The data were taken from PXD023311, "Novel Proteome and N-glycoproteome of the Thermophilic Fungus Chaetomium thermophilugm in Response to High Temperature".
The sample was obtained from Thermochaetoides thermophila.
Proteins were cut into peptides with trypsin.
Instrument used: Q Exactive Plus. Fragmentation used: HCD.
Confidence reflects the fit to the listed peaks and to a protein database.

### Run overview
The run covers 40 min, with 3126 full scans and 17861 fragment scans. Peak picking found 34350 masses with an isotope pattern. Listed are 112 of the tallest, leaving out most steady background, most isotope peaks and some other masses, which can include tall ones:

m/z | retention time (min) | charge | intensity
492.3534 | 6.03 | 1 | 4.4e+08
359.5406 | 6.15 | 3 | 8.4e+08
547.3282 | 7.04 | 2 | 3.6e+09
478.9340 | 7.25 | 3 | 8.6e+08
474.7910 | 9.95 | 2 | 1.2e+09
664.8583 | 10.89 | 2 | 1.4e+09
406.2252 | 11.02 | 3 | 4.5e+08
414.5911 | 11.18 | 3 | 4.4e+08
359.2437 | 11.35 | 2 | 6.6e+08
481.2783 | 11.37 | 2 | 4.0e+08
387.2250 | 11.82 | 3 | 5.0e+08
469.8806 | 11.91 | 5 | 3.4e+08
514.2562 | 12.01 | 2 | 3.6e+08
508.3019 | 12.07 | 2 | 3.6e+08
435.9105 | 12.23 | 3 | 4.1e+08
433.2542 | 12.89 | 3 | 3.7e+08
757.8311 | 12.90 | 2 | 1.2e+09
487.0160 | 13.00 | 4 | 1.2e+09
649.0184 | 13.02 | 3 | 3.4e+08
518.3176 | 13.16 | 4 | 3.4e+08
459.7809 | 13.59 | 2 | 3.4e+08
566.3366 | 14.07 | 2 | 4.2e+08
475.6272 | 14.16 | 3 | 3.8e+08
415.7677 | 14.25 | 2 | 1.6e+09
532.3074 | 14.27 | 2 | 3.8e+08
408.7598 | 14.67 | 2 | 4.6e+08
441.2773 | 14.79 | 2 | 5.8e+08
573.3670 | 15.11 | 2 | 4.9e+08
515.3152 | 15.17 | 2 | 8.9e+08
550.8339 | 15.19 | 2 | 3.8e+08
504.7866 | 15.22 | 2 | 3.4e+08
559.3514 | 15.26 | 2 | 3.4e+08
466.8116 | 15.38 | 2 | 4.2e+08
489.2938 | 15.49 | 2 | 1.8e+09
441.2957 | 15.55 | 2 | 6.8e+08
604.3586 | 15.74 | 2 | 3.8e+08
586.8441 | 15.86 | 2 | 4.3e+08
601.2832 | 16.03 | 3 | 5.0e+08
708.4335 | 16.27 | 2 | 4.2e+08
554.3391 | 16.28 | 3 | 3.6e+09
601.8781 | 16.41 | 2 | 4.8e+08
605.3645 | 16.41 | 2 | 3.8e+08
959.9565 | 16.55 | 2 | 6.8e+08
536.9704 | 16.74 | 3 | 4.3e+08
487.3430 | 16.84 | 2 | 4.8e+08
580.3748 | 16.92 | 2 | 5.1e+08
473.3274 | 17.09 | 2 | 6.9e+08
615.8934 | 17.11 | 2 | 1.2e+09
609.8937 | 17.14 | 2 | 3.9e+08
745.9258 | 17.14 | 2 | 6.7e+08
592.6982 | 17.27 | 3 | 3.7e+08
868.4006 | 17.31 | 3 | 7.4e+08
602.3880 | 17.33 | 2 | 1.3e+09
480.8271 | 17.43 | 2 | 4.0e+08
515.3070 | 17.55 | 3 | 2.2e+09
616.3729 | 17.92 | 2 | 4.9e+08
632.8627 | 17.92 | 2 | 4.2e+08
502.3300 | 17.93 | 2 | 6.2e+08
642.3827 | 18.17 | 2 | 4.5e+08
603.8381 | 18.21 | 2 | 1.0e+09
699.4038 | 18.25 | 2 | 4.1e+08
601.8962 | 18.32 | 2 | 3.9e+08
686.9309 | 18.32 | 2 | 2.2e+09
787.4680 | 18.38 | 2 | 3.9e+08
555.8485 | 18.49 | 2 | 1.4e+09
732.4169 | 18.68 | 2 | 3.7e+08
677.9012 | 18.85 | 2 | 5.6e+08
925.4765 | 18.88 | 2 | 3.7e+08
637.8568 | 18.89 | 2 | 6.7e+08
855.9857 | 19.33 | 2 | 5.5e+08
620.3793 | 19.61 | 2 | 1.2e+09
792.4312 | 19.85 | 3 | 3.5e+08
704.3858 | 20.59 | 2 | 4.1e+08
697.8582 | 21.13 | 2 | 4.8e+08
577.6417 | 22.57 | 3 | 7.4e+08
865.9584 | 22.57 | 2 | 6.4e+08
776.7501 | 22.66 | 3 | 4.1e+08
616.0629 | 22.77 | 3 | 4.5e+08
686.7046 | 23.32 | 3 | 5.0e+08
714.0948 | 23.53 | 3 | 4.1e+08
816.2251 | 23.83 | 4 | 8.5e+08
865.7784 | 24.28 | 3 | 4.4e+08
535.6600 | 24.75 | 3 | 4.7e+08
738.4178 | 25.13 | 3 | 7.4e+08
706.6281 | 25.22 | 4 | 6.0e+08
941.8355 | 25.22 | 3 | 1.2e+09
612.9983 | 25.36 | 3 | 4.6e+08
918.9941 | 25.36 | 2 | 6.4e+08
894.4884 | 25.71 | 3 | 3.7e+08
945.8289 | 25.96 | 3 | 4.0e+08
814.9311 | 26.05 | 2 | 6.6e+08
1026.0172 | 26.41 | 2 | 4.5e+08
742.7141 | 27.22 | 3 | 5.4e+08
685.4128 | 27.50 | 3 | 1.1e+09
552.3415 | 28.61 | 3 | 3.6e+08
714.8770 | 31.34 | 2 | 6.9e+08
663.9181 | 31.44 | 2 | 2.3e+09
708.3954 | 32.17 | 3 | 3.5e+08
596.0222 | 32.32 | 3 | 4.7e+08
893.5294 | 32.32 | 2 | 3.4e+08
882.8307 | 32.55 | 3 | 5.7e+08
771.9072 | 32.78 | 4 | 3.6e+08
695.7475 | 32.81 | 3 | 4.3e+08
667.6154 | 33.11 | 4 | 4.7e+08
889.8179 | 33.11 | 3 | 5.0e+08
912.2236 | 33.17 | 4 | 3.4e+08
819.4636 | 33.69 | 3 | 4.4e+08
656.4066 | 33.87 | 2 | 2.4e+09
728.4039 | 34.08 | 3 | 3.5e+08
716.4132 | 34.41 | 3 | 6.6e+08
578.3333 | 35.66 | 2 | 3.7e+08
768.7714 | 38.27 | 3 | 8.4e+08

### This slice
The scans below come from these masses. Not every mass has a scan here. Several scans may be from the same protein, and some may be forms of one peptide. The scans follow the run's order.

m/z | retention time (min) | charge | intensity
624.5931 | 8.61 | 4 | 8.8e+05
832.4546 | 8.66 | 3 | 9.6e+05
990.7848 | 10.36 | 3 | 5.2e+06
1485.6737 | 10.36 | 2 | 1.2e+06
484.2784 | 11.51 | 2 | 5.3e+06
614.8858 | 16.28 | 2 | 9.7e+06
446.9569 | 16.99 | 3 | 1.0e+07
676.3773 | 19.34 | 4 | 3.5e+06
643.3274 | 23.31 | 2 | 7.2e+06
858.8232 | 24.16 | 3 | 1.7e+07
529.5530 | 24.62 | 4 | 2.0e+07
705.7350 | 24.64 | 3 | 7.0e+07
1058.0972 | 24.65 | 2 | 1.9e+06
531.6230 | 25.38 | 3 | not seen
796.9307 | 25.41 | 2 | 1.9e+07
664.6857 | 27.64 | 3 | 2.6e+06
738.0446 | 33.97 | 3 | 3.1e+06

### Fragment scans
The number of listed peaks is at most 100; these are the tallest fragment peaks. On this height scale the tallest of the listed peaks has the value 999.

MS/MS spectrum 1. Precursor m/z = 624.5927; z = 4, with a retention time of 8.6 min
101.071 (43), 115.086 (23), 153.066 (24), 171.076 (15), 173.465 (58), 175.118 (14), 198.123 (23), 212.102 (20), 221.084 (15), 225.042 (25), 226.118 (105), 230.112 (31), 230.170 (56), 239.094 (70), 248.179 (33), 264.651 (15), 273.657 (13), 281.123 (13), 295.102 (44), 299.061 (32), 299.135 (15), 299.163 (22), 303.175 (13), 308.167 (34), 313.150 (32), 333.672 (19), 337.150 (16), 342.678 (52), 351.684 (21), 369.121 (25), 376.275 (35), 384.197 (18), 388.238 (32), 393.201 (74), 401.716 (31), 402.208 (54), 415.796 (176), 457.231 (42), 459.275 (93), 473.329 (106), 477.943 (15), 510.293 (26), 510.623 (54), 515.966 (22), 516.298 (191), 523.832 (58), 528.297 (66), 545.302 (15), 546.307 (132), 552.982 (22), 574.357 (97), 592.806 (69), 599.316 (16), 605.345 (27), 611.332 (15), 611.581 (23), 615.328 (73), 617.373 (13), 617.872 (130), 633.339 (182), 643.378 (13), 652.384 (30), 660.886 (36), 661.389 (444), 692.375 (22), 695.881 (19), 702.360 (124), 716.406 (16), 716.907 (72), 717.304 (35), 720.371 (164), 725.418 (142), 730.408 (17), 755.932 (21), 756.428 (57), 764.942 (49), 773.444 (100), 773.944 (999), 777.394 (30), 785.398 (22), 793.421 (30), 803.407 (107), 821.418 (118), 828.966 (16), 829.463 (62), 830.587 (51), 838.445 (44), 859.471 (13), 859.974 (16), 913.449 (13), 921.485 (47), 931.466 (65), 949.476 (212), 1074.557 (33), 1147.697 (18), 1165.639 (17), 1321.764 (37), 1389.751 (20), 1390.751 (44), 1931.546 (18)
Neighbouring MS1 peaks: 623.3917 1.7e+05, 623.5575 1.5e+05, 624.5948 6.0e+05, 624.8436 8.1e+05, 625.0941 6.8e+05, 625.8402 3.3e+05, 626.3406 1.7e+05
Fragment annotation:
y1 376.275
y2 473.329
y3 830.587
y3 2+ 415.796
y5 2+ 523.832
y6 1147.697
y6 2+ 574.357
y7 2+ 617.872
y8 1321.764
y8 2+ 661.389
y9 2+ 725.418
y10 2+ 773.944
y10 3+ 516.298
b2 388.238
b3 459.275
b4 546.307
b5 633.339
b6 720.371
b7 821.418
b8 949.476
y8-H2O 2+ 652.384
y9-H2O 2+ 716.406
y9-NH3 2+ 716.907
y10-H2O 2+ 764.942
y11-H2O 2+ 828.966
y11-NH3 2+ 829.463
b4-H2O 528.297
b5-H2O 615.328
b6-H2O 702.360
b7-H2O 803.407
b8-H2O 931.466
a5 605.345
a6 692.375
a7 793.421
a8 921.485
int QP-CO 198.123
int TQ-H2O 212.102
int QP 226.118
int TQ 230.112
int PQS 313.150
Q immonium 101.071
whole tag 230.170
Top candidate: [TMT6plex]-SAASSSTQPQSSTTDK[TMT6plex]PK[TMT6plex]
Confidence: 0.99
Source protein: Uncharacterized protein (CTHT_0055160, G0SBX7, Chaetomium thermophilum)

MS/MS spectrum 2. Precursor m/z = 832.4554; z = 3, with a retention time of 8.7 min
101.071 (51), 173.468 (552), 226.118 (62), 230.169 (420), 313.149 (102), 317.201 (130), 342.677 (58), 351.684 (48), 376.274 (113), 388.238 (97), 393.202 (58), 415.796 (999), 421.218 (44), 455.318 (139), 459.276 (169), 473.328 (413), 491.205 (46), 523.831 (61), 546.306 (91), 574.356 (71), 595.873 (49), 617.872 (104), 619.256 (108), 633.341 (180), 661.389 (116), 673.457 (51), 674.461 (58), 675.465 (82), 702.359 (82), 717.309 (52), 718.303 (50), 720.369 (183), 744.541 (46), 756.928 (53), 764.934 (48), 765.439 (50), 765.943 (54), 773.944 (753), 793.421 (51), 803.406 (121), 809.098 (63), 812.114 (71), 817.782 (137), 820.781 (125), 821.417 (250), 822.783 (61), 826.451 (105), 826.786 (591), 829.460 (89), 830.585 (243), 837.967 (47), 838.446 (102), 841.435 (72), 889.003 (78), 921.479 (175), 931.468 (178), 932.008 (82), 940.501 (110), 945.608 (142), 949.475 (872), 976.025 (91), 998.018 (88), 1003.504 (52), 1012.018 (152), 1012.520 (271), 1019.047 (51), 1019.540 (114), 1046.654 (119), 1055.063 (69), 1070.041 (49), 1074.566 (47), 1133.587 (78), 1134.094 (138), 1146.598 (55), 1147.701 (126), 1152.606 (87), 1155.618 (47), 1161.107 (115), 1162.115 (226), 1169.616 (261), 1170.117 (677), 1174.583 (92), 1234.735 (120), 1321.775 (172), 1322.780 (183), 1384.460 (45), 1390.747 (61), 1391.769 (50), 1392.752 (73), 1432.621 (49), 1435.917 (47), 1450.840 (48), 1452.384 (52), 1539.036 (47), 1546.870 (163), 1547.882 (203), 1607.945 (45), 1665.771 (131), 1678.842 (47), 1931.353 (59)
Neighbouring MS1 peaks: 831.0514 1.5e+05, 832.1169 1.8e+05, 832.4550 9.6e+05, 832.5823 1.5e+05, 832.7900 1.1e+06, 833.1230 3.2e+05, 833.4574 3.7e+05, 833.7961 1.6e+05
The same neutral mass as scan 1, in a different charge state and at about the same time. The peaks in common include that scan's y3 2+, y5 2+, y6, y6 2+, y7 2+, y8, y8 2+ and y10 2+.
Fragment annotation:
y1 376.274
y2 473.328
y3 830.585
y3 2+ 415.796
y4 945.608
y5 1046.654
y5 2+ 523.831
y6 1147.701
y6 2+ 574.356
y7 1234.735
y7 2+ 617.872
y8 1321.775
y8 2+ 661.389
y10 1546.870
y10 2+ 773.944
y11 2+ 837.967
y13 2+ 932.008
y15 2+ 1019.047
b1 317.201
b2 388.238
b3 459.276
b4 546.306
b5 633.341
b6 720.369
b7 821.417
b8 949.475
b10 1174.583
b15 1665.771
b16 2+ 1012.018
y2-H2O 455.318
y10-H2O 2+ 764.934
y11-NH3 2+ 829.460
b6-H2O 702.359
b7-H2O 803.406
b8-H2O 931.468
b16-NH3 2+ 1003.504
a7 793.421
a8 921.479
precursor-H2O 3+ 826.451
precursor-NH3 3+ 826.786
int QP 226.118
int PQS 313.149
Q immonium 101.071
whole tag 230.169
y10-H2O 2+ M+1 765.439
y10-H2O 2+ M+2 765.943
b16 2+ M+1 1012.520
y8 M+1 1322.780
y10 M+1 1547.882
Top candidate: [TMT6plex]-SAASSSTQPQSSTTDK[TMT6plex]PK[TMT6plex]
Confidence: 0.99
Source protein: Uncharacterized protein (CTHT_0055160, G0SBX7, Chaetomium thermophilum)

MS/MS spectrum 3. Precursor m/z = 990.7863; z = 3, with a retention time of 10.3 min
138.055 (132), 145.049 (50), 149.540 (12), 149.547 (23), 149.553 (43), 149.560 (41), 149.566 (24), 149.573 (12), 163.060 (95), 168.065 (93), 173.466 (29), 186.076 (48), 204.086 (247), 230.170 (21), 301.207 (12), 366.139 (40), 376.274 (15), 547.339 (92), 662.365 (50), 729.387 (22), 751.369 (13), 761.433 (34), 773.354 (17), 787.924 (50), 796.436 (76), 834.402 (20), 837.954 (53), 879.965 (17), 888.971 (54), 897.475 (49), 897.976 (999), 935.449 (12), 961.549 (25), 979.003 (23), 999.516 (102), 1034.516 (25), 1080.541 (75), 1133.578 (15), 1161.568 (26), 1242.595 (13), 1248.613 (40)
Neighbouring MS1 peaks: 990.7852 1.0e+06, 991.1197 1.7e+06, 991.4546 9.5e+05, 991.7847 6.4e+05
Fragment annotation:
y1 376.274
y3 547.339
y4 662.365
y5 761.433
y7 961.549
b1 301.207
oxonium HexNAc fragment 138.055
oxonium HexNAc-2H2O 168.065
oxonium HexNAc-H2O 186.076
oxonium HexNAc 204.086
oxonium HexHexNAc 366.139
Y0 2+ 796.436
Y1 2+ 897.976
Y2 2+ 999.516
Y3 2+ 1080.541
Y4 2+ 1161.568
Y5 2+ 1242.595
whole tag 230.170
Top candidate: [TMT6plex]-ATN[Glycan:HexNAc2Hex6]DTVVDGNK[TMT6plex]
Confidence: 0.90
Source protein: Putative cell wall protein (CTHT_0072510, G0SFX7, Chaetomium thermophilum)

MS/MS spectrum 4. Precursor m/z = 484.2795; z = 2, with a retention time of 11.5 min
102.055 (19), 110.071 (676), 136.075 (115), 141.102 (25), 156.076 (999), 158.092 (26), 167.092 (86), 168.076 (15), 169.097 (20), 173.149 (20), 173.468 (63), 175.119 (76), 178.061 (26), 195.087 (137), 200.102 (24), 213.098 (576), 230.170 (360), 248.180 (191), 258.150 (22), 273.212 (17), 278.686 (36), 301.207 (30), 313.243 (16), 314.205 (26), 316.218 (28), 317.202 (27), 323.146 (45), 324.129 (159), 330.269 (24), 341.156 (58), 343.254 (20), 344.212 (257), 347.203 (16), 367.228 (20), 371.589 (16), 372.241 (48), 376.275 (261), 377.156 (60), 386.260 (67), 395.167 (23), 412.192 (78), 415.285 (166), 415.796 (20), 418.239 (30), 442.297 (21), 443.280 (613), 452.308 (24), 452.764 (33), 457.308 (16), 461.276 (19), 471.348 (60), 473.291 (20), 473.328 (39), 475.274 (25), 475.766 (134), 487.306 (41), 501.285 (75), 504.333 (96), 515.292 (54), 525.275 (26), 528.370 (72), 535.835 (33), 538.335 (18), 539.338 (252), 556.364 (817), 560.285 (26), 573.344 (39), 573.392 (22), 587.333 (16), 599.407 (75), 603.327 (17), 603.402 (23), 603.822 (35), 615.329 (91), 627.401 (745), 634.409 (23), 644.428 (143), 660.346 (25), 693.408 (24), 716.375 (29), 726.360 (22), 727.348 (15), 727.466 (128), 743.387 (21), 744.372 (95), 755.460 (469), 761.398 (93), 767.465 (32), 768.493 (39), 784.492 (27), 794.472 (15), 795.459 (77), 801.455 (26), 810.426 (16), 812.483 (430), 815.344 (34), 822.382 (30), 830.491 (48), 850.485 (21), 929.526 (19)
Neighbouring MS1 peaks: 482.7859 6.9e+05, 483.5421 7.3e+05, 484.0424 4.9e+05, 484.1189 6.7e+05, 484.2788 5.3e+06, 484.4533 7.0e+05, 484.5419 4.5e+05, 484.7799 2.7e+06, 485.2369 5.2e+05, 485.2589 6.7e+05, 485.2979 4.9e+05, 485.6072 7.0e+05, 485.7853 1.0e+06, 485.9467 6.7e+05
Fragment annotation:
y1 156.076
y2 213.098
y3 341.156
y4 412.192
y5 525.275
b1 344.212
b2 443.280
b3 556.364
b4 627.401
b5 755.460
b6 812.483
y2-H2O 195.087
y3-H2O 323.146
y3-NH3 324.129
y4-NH3 395.167
b3-NH3 539.338
b6-H2O 794.472
b6-NH3 795.459
a1 316.218
a2 415.285
a3 528.370
a4 599.407
a5 727.466
precursor-H2O 2+ 475.274
precursor-NH3 2+ 475.766
int AQ 200.102
H immonium 110.071
whole tag 230.170
Top candidate: [TMT6plex]-NVLAQGH
Confidence: 0.99
Source protein: FAD-binding PCMH-type domain-containing protein (CTHT_0000580, G0RYU2, Chaetomium thermophilum)

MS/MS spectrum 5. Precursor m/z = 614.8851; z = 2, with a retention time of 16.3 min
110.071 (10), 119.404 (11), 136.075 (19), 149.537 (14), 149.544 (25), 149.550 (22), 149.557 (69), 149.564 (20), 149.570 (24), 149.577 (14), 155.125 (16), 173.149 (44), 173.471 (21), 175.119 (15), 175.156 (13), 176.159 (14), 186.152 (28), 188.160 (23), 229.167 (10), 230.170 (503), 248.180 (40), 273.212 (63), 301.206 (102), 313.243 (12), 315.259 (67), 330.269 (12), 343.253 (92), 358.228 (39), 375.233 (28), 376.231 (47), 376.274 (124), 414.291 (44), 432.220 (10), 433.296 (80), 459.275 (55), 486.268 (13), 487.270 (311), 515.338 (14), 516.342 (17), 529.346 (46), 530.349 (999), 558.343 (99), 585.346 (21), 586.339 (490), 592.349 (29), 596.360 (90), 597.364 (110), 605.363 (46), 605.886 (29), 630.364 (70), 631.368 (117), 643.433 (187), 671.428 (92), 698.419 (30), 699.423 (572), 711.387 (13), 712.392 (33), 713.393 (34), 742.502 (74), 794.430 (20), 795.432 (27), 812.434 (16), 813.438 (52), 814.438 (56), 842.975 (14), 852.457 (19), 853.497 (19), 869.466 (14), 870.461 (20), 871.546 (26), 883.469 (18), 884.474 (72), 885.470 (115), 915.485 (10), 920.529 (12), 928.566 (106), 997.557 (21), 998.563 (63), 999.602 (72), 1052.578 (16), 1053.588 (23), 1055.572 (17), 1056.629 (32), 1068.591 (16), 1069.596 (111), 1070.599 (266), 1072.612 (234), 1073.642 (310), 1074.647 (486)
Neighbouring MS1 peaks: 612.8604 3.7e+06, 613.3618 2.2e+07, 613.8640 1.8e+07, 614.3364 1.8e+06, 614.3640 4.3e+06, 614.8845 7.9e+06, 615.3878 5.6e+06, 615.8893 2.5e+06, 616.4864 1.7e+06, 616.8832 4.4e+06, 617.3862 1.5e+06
Fragment annotation:
y1 376.274
y2 433.296
y3 530.349
y4 643.433
y5 742.502
y6 871.546
y7 928.566
b1 301.206
b2 358.228
b3 487.270
b4 586.339
b5 699.423
b7 853.497
a1 273.212
a3 459.275
a4 558.343
a5 671.428
precursor-H2O 2+ 605.886
whole tag 230.170
Top candidate: [TMT6plex]-AGEVIPGK[TMT6plex]
Confidence: 0.99
Source protein: Alkaline protease-like protein (CTHT_0040330, G0S9Y5, Chaetomium thermophilum)

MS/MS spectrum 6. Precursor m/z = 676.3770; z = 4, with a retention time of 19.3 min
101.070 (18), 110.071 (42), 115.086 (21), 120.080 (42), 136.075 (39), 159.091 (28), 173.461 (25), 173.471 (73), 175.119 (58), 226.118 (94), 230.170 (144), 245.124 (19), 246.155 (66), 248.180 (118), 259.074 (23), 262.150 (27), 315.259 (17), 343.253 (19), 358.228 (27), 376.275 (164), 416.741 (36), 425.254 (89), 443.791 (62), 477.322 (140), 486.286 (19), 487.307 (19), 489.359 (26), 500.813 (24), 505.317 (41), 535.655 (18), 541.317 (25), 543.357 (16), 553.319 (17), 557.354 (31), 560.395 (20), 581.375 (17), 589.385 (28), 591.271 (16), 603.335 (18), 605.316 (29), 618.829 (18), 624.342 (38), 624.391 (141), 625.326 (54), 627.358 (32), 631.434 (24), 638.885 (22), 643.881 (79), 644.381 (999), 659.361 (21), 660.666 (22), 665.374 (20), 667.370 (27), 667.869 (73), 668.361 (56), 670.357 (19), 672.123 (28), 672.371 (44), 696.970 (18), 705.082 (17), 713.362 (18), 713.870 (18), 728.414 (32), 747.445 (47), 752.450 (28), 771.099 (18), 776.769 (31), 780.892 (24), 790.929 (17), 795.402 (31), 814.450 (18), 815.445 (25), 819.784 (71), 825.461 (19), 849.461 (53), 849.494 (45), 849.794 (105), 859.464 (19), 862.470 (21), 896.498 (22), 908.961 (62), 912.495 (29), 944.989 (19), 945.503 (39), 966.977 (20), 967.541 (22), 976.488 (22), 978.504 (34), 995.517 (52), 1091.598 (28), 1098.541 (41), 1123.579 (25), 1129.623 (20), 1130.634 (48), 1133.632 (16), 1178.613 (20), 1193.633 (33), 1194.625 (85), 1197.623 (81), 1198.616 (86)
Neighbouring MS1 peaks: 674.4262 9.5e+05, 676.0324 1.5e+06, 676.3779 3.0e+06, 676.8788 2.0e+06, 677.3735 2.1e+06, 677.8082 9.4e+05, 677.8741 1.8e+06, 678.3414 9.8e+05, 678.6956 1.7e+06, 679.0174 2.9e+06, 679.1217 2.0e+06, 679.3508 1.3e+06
Fragment annotation:
y1 175.119
y2 246.155
y5 591.271
y10 1098.541
y13 2+ 713.870
y14 2+ 795.402
y16 2+ 908.961
b4 2+ 443.791
b5 2+ 500.813
b6 2+ 557.354
b7 2+ 638.885
b10 3+ 535.655
b17 3+ 776.769
b18 3+ 819.784
precursor-NH3 4+ 672.123
Y immonium 136.075
whole tag 230.170
precursor-NH3 4+ M+1 672.371
Top candidate: [TMT6plex]-K[TMT6plex]AIDNLYATRPPLAESEEAR
Confidence: 0.80
Source protein: Serine/threonine-protein kinase RIO1 (CTHT_0021480, G0S3J5, Chaetomium thermophilum), if the peptide is right

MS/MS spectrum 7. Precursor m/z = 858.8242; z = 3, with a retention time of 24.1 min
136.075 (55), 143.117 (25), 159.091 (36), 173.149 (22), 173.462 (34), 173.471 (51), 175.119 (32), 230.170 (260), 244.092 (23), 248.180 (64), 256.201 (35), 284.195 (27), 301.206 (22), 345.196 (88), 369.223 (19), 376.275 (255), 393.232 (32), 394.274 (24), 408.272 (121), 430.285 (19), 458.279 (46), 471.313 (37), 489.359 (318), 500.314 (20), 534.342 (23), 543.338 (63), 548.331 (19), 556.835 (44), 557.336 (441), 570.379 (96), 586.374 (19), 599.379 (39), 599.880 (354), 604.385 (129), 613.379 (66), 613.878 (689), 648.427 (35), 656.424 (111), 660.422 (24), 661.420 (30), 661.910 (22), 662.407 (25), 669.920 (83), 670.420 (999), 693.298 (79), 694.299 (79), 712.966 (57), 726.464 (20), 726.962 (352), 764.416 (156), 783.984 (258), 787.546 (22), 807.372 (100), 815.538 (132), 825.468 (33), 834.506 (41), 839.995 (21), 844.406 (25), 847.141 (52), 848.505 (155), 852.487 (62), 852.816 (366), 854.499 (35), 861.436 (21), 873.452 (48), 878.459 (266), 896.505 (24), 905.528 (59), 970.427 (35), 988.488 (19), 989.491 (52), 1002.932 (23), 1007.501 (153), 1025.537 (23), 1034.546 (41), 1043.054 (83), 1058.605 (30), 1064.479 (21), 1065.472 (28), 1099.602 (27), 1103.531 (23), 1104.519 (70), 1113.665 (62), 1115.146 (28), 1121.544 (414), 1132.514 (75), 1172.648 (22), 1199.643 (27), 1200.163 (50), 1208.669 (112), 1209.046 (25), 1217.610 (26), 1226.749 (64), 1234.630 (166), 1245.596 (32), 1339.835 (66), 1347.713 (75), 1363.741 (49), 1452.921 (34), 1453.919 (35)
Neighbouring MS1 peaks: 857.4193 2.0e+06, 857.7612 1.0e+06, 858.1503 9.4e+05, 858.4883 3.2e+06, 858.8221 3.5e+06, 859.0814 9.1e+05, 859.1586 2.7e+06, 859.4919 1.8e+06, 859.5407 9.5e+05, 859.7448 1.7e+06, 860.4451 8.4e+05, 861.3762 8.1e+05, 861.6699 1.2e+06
Fragment annotation:
y1 376.275
y2 489.359
y3 604.385
y4 764.416
y5 878.459
y6 1007.501
y7 1121.544
y8 1234.630
y9 1347.713
b1 345.196
b2 458.279
b3 815.538
b3 2+ 408.272
b5 2+ 500.314
b6 1113.665
b6 2+ 557.336
b7 1226.749
b7 2+ 613.878
b8 1339.835
b8 2+ 670.420
b9 1452.921
b9 2+ 726.962
b10 2+ 783.984
b11 2+ 848.505
b12 2+ 905.528
b14 2+ 1043.054
b15 2+ 1099.602
y3-H2O 586.374
y5-NH3 861.436
y6-H2O 989.491
y7-H2O 1103.531
y7-NH3 1104.519
y8-NH3 1217.610
b6-H2O 2+ 548.331
b8-H2O 2+ 661.420
b8-NH3 2+ 661.910
b11-NH3 2+ 839.995
b14-NH3 2+ 1034.546
a2 430.285
a3 787.546
precursor-H2O 3+ 852.487
precursor-NH3 3+ 852.816
int NE 244.092
whole tag 230.170
b8-NH3 2+ M+1 662.407
b9 M+1 1453.919
Top candidate: [TMT6plex]-DLK[TMT6plex]PSNILINENC[Carbamidomethyl]DLK[TMT6plex] at M+1
Confidence: 0.99
Source protein: Mitogen-activated protein kinase (CTHT_0039110, G0S3W4, Chaetomium thermophilum)

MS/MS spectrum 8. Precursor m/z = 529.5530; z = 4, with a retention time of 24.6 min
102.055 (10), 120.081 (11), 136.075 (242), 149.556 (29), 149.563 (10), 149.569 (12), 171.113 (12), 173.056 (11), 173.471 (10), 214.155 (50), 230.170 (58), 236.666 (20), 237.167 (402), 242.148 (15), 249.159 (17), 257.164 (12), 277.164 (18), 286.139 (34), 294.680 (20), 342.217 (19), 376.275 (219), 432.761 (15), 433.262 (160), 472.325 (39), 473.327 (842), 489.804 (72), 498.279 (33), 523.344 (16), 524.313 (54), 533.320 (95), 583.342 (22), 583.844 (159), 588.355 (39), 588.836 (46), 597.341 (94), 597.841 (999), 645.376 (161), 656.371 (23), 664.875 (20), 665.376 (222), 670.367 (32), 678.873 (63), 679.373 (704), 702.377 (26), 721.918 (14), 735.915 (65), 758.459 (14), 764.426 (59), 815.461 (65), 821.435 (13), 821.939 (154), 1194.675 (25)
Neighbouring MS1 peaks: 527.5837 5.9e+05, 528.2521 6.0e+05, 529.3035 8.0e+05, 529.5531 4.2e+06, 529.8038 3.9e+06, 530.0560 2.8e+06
Fragment annotation:
y1 376.275
y2 473.327
y2 2+ 237.167
y3 588.355
y3 2+ 294.680
y4 645.376
y5 758.459
b3 2+ 433.262
b4 2+ 489.804
b5 2+ 533.320
b6 1194.675
b6 2+ 597.841
b7 2+ 679.373
b8 2+ 735.915
b9 2+ 764.426
b10 2+ 821.939
b5-H2O 2+ 524.313
b6-H2O 2+ 588.836
b7-H2O 2+ 670.367
int LG 171.113
int GD 173.056
int LGD 286.139
E immonium 102.055
Y immonium 136.075
whole tag 230.170
Top candidate: [TMT6plex]-YK[TMT6plex]DISEYLGDPK[TMT6plex]
Confidence: 0.99
Source protein: Putative cell wall protein (CTHT_0072510, G0SFX7, Chaetomium thermophilum)

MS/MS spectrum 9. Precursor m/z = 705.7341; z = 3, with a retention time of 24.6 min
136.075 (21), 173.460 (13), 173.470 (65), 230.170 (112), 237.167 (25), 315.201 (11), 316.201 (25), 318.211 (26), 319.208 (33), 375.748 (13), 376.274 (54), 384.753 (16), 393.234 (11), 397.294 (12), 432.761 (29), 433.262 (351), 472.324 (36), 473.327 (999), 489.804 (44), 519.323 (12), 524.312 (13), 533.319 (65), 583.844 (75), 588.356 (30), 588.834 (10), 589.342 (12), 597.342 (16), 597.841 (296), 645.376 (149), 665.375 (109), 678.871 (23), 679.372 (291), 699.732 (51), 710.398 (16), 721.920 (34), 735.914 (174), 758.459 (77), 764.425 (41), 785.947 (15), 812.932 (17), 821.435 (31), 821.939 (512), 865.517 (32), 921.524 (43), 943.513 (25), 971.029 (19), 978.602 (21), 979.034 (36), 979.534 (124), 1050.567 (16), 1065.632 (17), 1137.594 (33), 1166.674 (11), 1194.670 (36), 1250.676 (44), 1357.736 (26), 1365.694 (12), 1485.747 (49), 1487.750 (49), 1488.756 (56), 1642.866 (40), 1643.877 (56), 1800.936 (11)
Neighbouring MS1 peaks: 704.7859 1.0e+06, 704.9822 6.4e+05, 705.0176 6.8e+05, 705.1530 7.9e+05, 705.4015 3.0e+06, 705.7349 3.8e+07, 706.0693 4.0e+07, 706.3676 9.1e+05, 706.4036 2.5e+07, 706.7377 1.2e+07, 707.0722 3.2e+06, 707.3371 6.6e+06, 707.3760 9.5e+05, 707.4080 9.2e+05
The same neutral mass as scan 8, at another charge and at about the same time. The peaks in common include that scan's b9 2+, b10 2+, y1, y2, y2 2+, y3, y4 and y5.
Fragment annotation:
y1 376.274
y2 473.327
y2 2+ 237.167
y3 588.356
y4 645.376
y5 758.459
y6 921.524
y7 1050.567
y8 1137.594
y9 1250.676
y10 1365.694
b1 393.234
b2 2+ 375.748
b3 865.517
b3 2+ 433.262
b4 978.602
b4 2+ 489.804
b5 1065.632
b5 2+ 533.319
b6 1194.670
b6 2+ 597.841
b7 1357.736
b7 2+ 679.372
b8 2+ 735.914
b9 2+ 764.425
b10 1642.866
b10 2+ 821.939
b5-H2O 2+ 524.312
b6-H2O 2+ 588.834
b10-H2O 2+ 812.932
a6 1166.674
precursor-H2O 3+ 699.732
Y immonium 136.075
whole tag 230.170
b10 M+1 1643.877
Top candidate: [TMT6plex]-YK[TMT6plex]DISEYLGDPK[TMT6plex]
Confidence: 0.99
Source protein: Putative cell wall protein (CTHT_0072510, G0SFX7, Chaetomium thermophilum)

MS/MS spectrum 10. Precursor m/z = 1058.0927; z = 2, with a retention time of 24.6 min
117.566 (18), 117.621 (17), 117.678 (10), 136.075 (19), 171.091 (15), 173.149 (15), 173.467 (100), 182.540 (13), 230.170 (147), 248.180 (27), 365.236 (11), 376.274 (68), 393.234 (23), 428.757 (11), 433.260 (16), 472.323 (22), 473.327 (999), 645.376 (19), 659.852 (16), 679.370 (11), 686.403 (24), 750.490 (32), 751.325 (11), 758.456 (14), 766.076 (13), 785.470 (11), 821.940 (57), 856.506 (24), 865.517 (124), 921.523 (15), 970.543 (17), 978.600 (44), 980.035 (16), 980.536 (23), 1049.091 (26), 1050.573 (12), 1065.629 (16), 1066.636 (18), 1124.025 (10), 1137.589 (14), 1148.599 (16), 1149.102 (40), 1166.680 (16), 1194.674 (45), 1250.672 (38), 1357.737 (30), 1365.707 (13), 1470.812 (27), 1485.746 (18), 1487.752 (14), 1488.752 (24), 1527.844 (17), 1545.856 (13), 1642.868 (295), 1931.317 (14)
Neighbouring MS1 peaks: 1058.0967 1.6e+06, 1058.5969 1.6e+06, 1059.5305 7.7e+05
The same neutral mass as scan 9, at another charge and at about the same time. Recurring here: scan 9's y2, y4, y5, y6, y7, y8, y9 and y10.
Fragment annotation:
y1 376.274
y2 473.327
y4 645.376
y5 758.456
y6 921.523
y7 1050.573
y8 1137.589
y9 1250.672
y10 1365.707
b1 393.234
b2 750.490
b3 865.517
b4 978.600
b5 1065.629
b6 1194.674
b7 1357.737
b7 2+ 679.370
b8 1470.812
b9 1527.844
b10 1642.868
b10 2+ 821.940
a1 365.236
a6 1166.680
precursor-H2O 2+ 1049.091
Y immonium 136.075
whole tag 230.170
b5 M+1 1066.636
Top candidate: [TMT6plex]-YK[TMT6plex]DISEYLGDPK[TMT6plex]
Confidence: 0.90
Source protein: Putative cell wall protein (CTHT_0072510, G0SFX7, Chaetomium thermophilum)

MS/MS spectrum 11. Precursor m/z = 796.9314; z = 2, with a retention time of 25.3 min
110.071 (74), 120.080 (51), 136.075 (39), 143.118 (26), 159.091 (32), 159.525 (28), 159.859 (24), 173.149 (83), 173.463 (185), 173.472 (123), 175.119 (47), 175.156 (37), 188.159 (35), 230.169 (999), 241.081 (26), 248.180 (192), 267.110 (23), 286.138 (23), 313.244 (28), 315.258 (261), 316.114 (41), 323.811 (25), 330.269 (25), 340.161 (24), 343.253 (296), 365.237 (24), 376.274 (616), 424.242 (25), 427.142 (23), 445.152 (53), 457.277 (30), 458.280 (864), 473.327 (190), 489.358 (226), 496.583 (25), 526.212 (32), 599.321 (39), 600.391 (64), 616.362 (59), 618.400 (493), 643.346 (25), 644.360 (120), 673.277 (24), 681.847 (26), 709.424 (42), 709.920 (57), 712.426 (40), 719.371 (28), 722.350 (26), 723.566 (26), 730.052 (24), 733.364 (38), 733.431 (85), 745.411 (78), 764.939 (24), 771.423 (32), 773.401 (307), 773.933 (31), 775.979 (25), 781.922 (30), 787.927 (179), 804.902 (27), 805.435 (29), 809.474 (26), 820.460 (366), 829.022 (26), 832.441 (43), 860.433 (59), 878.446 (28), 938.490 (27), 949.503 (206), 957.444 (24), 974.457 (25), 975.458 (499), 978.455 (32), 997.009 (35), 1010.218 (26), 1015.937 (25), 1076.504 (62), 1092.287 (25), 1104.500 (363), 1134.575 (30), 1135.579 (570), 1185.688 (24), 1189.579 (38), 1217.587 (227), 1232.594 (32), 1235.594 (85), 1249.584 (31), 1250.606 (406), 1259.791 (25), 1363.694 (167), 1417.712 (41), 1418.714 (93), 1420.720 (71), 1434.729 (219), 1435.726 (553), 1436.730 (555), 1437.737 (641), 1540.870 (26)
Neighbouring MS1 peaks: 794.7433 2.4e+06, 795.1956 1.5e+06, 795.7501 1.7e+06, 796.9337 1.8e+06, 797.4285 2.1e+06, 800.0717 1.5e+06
Fragment annotation:
y1 376.274
y2 489.358
y3 618.400
y4 733.431
y5 820.460
y6 949.503
y7 1135.579
y8 1250.606
b1 343.253
b2 458.280
b3 644.360
b4 773.401
b5 860.433
b6 975.458
b7 1104.500
b8 1217.587
y3-H2O 600.391
y8-H2O 1232.594
b6-H2O 957.444
a1 315.258
a3 616.362
a4 745.411
a5 832.441
a7 1076.504
precursor-H2O 2+ 787.927
W immonium 159.091
whole tag 230.169
Top candidate: [TMT6plex]-IDWESDEIK[TMT6plex]
Confidence: 0.99
Source protein: Putative cell wall protein (CTHT_0072510, G0SFX7, Chaetomium thermophilum)

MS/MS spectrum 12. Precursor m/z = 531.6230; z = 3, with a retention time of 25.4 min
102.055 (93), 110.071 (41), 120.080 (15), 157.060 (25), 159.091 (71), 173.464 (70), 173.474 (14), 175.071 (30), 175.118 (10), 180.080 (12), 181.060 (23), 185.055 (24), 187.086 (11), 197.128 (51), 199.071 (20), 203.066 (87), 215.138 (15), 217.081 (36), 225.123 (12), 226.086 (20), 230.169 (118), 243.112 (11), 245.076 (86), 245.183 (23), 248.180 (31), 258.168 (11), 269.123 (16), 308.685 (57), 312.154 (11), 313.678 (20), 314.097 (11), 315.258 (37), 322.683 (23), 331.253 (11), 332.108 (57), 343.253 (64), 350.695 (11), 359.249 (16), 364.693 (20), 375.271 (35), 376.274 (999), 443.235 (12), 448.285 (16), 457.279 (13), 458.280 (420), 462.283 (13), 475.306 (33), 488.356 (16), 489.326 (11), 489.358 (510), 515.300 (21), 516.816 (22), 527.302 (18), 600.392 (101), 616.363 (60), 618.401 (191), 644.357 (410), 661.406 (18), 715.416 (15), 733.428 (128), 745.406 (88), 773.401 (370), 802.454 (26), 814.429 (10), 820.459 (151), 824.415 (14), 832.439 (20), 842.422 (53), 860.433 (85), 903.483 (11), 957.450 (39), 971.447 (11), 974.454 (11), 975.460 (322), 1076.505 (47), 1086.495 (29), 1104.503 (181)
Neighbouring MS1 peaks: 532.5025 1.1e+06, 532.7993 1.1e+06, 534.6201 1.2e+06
The same neutral mass as scan 11, at another charge and at about the same time. The peaks in common include that scan's b5, b6, b7, y1, y2, y3, y4 and y5.
Fragment annotation:
y1 376.274
y2 489.358
y2 2+ 245.183
y3 618.401
y4 733.428
y5 820.459
b1 343.253
b2 458.280
b3 644.357
b4 773.401
b5 860.433
b6 975.460
b7 1104.503
y1-NH3 359.249
y3-H2O 600.392
y4-H2O 715.416
y5-H2O 802.454
b5-H2O 842.422
b6-H2O 957.450
b7-H2O 1086.495
a1 315.258
a3 616.363
a4 745.406
a5 832.439
a7 1076.505
int SD-CO 175.071
int SD-H2O 185.055
int ES-H2O 199.071
int SD 203.066
int ES 217.081
int DE 245.076
int ESD-H2O 314.097
int ESD 332.108
E immonium 102.055
W immonium 159.091
whole tag 230.169
Top candidate: [TMT6plex]-IDWESDEIK[TMT6plex]
Confidence: 0.99
Source protein: Putative cell wall protein (CTHT_0072510, G0SFX7, Chaetomium thermophilum)

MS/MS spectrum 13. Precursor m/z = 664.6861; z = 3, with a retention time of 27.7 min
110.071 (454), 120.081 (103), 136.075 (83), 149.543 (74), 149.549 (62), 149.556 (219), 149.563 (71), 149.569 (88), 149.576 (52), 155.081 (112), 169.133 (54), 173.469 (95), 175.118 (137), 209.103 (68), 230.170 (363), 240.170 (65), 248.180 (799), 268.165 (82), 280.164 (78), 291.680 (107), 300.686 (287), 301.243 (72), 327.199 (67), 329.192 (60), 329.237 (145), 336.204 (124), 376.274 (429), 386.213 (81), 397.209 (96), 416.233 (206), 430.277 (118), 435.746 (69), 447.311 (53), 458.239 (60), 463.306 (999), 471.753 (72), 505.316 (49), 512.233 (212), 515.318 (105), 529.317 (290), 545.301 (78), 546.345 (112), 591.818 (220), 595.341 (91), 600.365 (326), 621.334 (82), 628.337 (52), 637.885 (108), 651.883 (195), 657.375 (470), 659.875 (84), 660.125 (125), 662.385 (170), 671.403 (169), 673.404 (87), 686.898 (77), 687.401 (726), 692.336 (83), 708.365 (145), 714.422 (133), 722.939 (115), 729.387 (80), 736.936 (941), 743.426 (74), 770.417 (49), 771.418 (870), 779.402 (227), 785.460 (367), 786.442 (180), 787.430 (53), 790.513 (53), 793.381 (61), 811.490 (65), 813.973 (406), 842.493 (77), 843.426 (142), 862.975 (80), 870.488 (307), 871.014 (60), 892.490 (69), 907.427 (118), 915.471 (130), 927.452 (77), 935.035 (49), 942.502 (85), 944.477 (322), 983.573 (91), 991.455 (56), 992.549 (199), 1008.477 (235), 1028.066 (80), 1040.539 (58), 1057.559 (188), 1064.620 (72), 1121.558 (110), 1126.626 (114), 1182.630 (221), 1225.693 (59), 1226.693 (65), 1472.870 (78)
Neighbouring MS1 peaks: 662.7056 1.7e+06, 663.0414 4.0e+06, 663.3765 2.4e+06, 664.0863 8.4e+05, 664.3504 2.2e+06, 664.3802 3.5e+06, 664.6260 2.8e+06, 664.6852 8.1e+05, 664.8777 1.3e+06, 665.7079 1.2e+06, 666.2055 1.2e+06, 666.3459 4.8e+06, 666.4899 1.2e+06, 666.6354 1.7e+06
Fragment annotation:
y1 175.118
y4 430.277
y5 545.301
y6 692.336
y7 793.381
y8 907.427
y9 1008.477
y10 1121.558
b2 416.233
b3 529.317
b4 657.375
b5 771.418
b6 870.488
b7 983.573
y6-CH4SO 628.337
y7-CH4SO 729.387
y8-CH4SO 843.426
y9-CH4SO 944.477
y9-NH3 991.455
y10-CH4SO 1057.559
y14-H2O 2+ 779.402
a5 743.426
a6 842.493
int NVL 327.199
whole tag 230.170
Top candidate: [TMT6plex]-ADLQNVLTNTM[Oxidation]DAALR at M+1
Confidence: 0.99
Source protein: FAD-binding PCMH-type domain-containing protein (CTHT_0000580, G0RYU2, Chaetomium thermophilum)

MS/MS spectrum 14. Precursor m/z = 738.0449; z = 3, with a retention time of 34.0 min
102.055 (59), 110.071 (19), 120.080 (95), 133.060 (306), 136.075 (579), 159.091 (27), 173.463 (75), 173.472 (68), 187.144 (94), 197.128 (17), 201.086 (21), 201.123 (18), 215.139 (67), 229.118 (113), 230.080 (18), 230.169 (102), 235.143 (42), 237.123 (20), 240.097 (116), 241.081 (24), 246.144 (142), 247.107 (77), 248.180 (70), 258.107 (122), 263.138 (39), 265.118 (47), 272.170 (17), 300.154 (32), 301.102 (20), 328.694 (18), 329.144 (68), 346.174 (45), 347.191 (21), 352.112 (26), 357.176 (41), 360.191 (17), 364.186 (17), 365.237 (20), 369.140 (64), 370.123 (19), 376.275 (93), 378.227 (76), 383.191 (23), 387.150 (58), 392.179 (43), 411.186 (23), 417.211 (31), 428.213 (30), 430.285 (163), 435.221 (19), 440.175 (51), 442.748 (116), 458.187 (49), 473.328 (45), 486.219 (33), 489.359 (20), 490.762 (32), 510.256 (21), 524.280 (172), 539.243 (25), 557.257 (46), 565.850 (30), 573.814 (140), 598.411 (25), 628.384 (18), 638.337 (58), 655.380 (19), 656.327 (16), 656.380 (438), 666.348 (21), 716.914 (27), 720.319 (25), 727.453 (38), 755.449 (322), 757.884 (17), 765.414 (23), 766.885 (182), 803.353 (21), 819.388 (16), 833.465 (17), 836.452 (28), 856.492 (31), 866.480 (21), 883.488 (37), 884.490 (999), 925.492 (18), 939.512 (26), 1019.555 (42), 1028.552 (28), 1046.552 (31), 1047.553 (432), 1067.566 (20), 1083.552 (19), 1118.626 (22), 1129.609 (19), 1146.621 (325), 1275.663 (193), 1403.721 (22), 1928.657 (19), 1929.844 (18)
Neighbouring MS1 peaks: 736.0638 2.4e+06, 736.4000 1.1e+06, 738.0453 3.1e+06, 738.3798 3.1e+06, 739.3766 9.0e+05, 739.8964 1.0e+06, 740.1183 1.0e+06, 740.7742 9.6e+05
Fragment annotation:
y1 133.060
y2 246.144
y3 347.191
y4 510.256
b2 430.285
b4 656.380
b5 755.449
b6 884.490
b7 1047.553
b8 1146.621
b9 1275.663
b10 1403.721
y2-NH3 229.118
b6-H2O 866.480
a4 628.384
a5 727.453
a6 856.492
a7 1019.555
a8 1118.626
int TI-CO 187.144
int TI-H2O 197.128
int EA 201.086
int TI 215.139
int YV-CO 235.143
int YT-CO 237.123
int EQ-H2O 240.097
int YT-H2O 247.107
int EQ 258.107
int YV 263.138
int YT 265.118
int EAV 300.154
int QEA 329.144
int VYT-H2O 346.174
int VEQ 357.176
int VYT 364.186
int EQE-H2O 369.140
int EQE 387.150
int VEY 392.179
int QEAV 428.213
int AVYT 435.221
int EQEA 458.187
int VEQE 486.219
E immonium 102.055
Y immonium 136.075
whole tag 230.169
Top candidate: [TMT6plex]-SLPEVEYVEQEAVYTIN
Confidence: 0.99
Source protein: Alkaline protease-like protein (CTHT_0040330, G0S9Y5, Chaetomium thermophilum)

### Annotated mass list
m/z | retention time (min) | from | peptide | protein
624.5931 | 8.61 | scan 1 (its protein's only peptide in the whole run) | [TMT6plex]-SAASSSTQPQSSTTDK[TMT6plex]PK[TMT6plex] | Uncharacterized protein (G0SBX7) (rests on one peptide)
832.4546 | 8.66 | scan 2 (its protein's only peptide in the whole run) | [TMT6plex]-SAASSSTQPQSSTTDK[TMT6plex]PK[TMT6plex] | Uncharacterized protein (G0SBX7) (rests on one peptide)
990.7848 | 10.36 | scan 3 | [TMT6plex]-ATN[Glycan:HexNAc2Hex6]DTVVDGNK[TMT6plex] | Putative cell wall protein (G0SFX7)
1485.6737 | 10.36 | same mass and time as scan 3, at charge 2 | [TMT6plex]-ATN[Glycan:HexNAc2Hex6]DTVVDGNK[TMT6plex] | Putative cell wall protein (G0SFX7)
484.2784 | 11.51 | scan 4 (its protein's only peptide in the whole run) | [TMT6plex]-NVLAQGH | FAD-binding PCMH-type domain-containing protein (G0RYU2) (rests on one peptide)
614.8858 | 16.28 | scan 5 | [TMT6plex]-AGEVIPGK[TMT6plex] | Alkaline protease-like protein (G0S9Y5)
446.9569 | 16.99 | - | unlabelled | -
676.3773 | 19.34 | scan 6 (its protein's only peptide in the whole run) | [TMT6plex]-K[TMT6plex]AIDNLYATRPPLAESEEAR (uncertain) | CTHT_0021480, if the peptide is right (rests on one peptide)
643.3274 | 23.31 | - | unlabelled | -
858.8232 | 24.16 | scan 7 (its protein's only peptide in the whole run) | [TMT6plex]-DLK[TMT6plex]PSNILINENC[Carbamidomethyl]DLK[TMT6plex] at M+1 | Mitogen-activated protein kinase (G0S3W4) (rests on one peptide)
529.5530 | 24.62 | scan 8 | [TMT6plex]-YK[TMT6plex]DISEYLGDPK[TMT6plex] | Putative cell wall protein (G0SFX7)
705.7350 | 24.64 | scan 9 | [TMT6plex]-YK[TMT6plex]DISEYLGDPK[TMT6plex] | Putative cell wall protein (G0SFX7)
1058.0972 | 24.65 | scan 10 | [TMT6plex]-YK[TMT6plex]DISEYLGDPK[TMT6plex] | Putative cell wall protein (G0SFX7)
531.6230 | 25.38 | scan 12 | [TMT6plex]-IDWESDEIK[TMT6plex] | Putative cell wall protein (G0SFX7)
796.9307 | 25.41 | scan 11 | [TMT6plex]-IDWESDEIK[TMT6plex] | Putative cell wall protein (G0SFX7)
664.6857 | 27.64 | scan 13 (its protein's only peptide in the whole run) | [TMT6plex]-ADLQNVLTNTM[Oxidation]DAALR at M+1 | FAD-binding PCMH-type domain-containing protein (G0RYU2) (rests on one peptide)
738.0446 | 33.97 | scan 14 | [TMT6plex]-SLPEVEYVEQEAVYTIN | Alkaline protease-like protein (G0S9Y5)

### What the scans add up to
- Scans 3, 8, 9, 10, 11 and 12: 3 peptides of Putative cell wall protein (CTHT_0072510, G0SFX7, Chaetomium thermophilum). These scans cover residues 84-95, 272-280 and 318-328 of its 445 residues.
- Scans 4 and 13: 2 peptides of FAD-binding PCMH-type domain-containing protein (CTHT_0000580, G0RYU2, Chaetomium thermophilum). These scans cover residues 243-249 and 521-536 of its 1087 residues.
- Scans 5 and 14: 2 peptides of Alkaline protease-like protein (CTHT_0040330, G0S9Y5, Chaetomium thermophilum). These scans cover residues 36-43 and 96-112 of its 399 residues.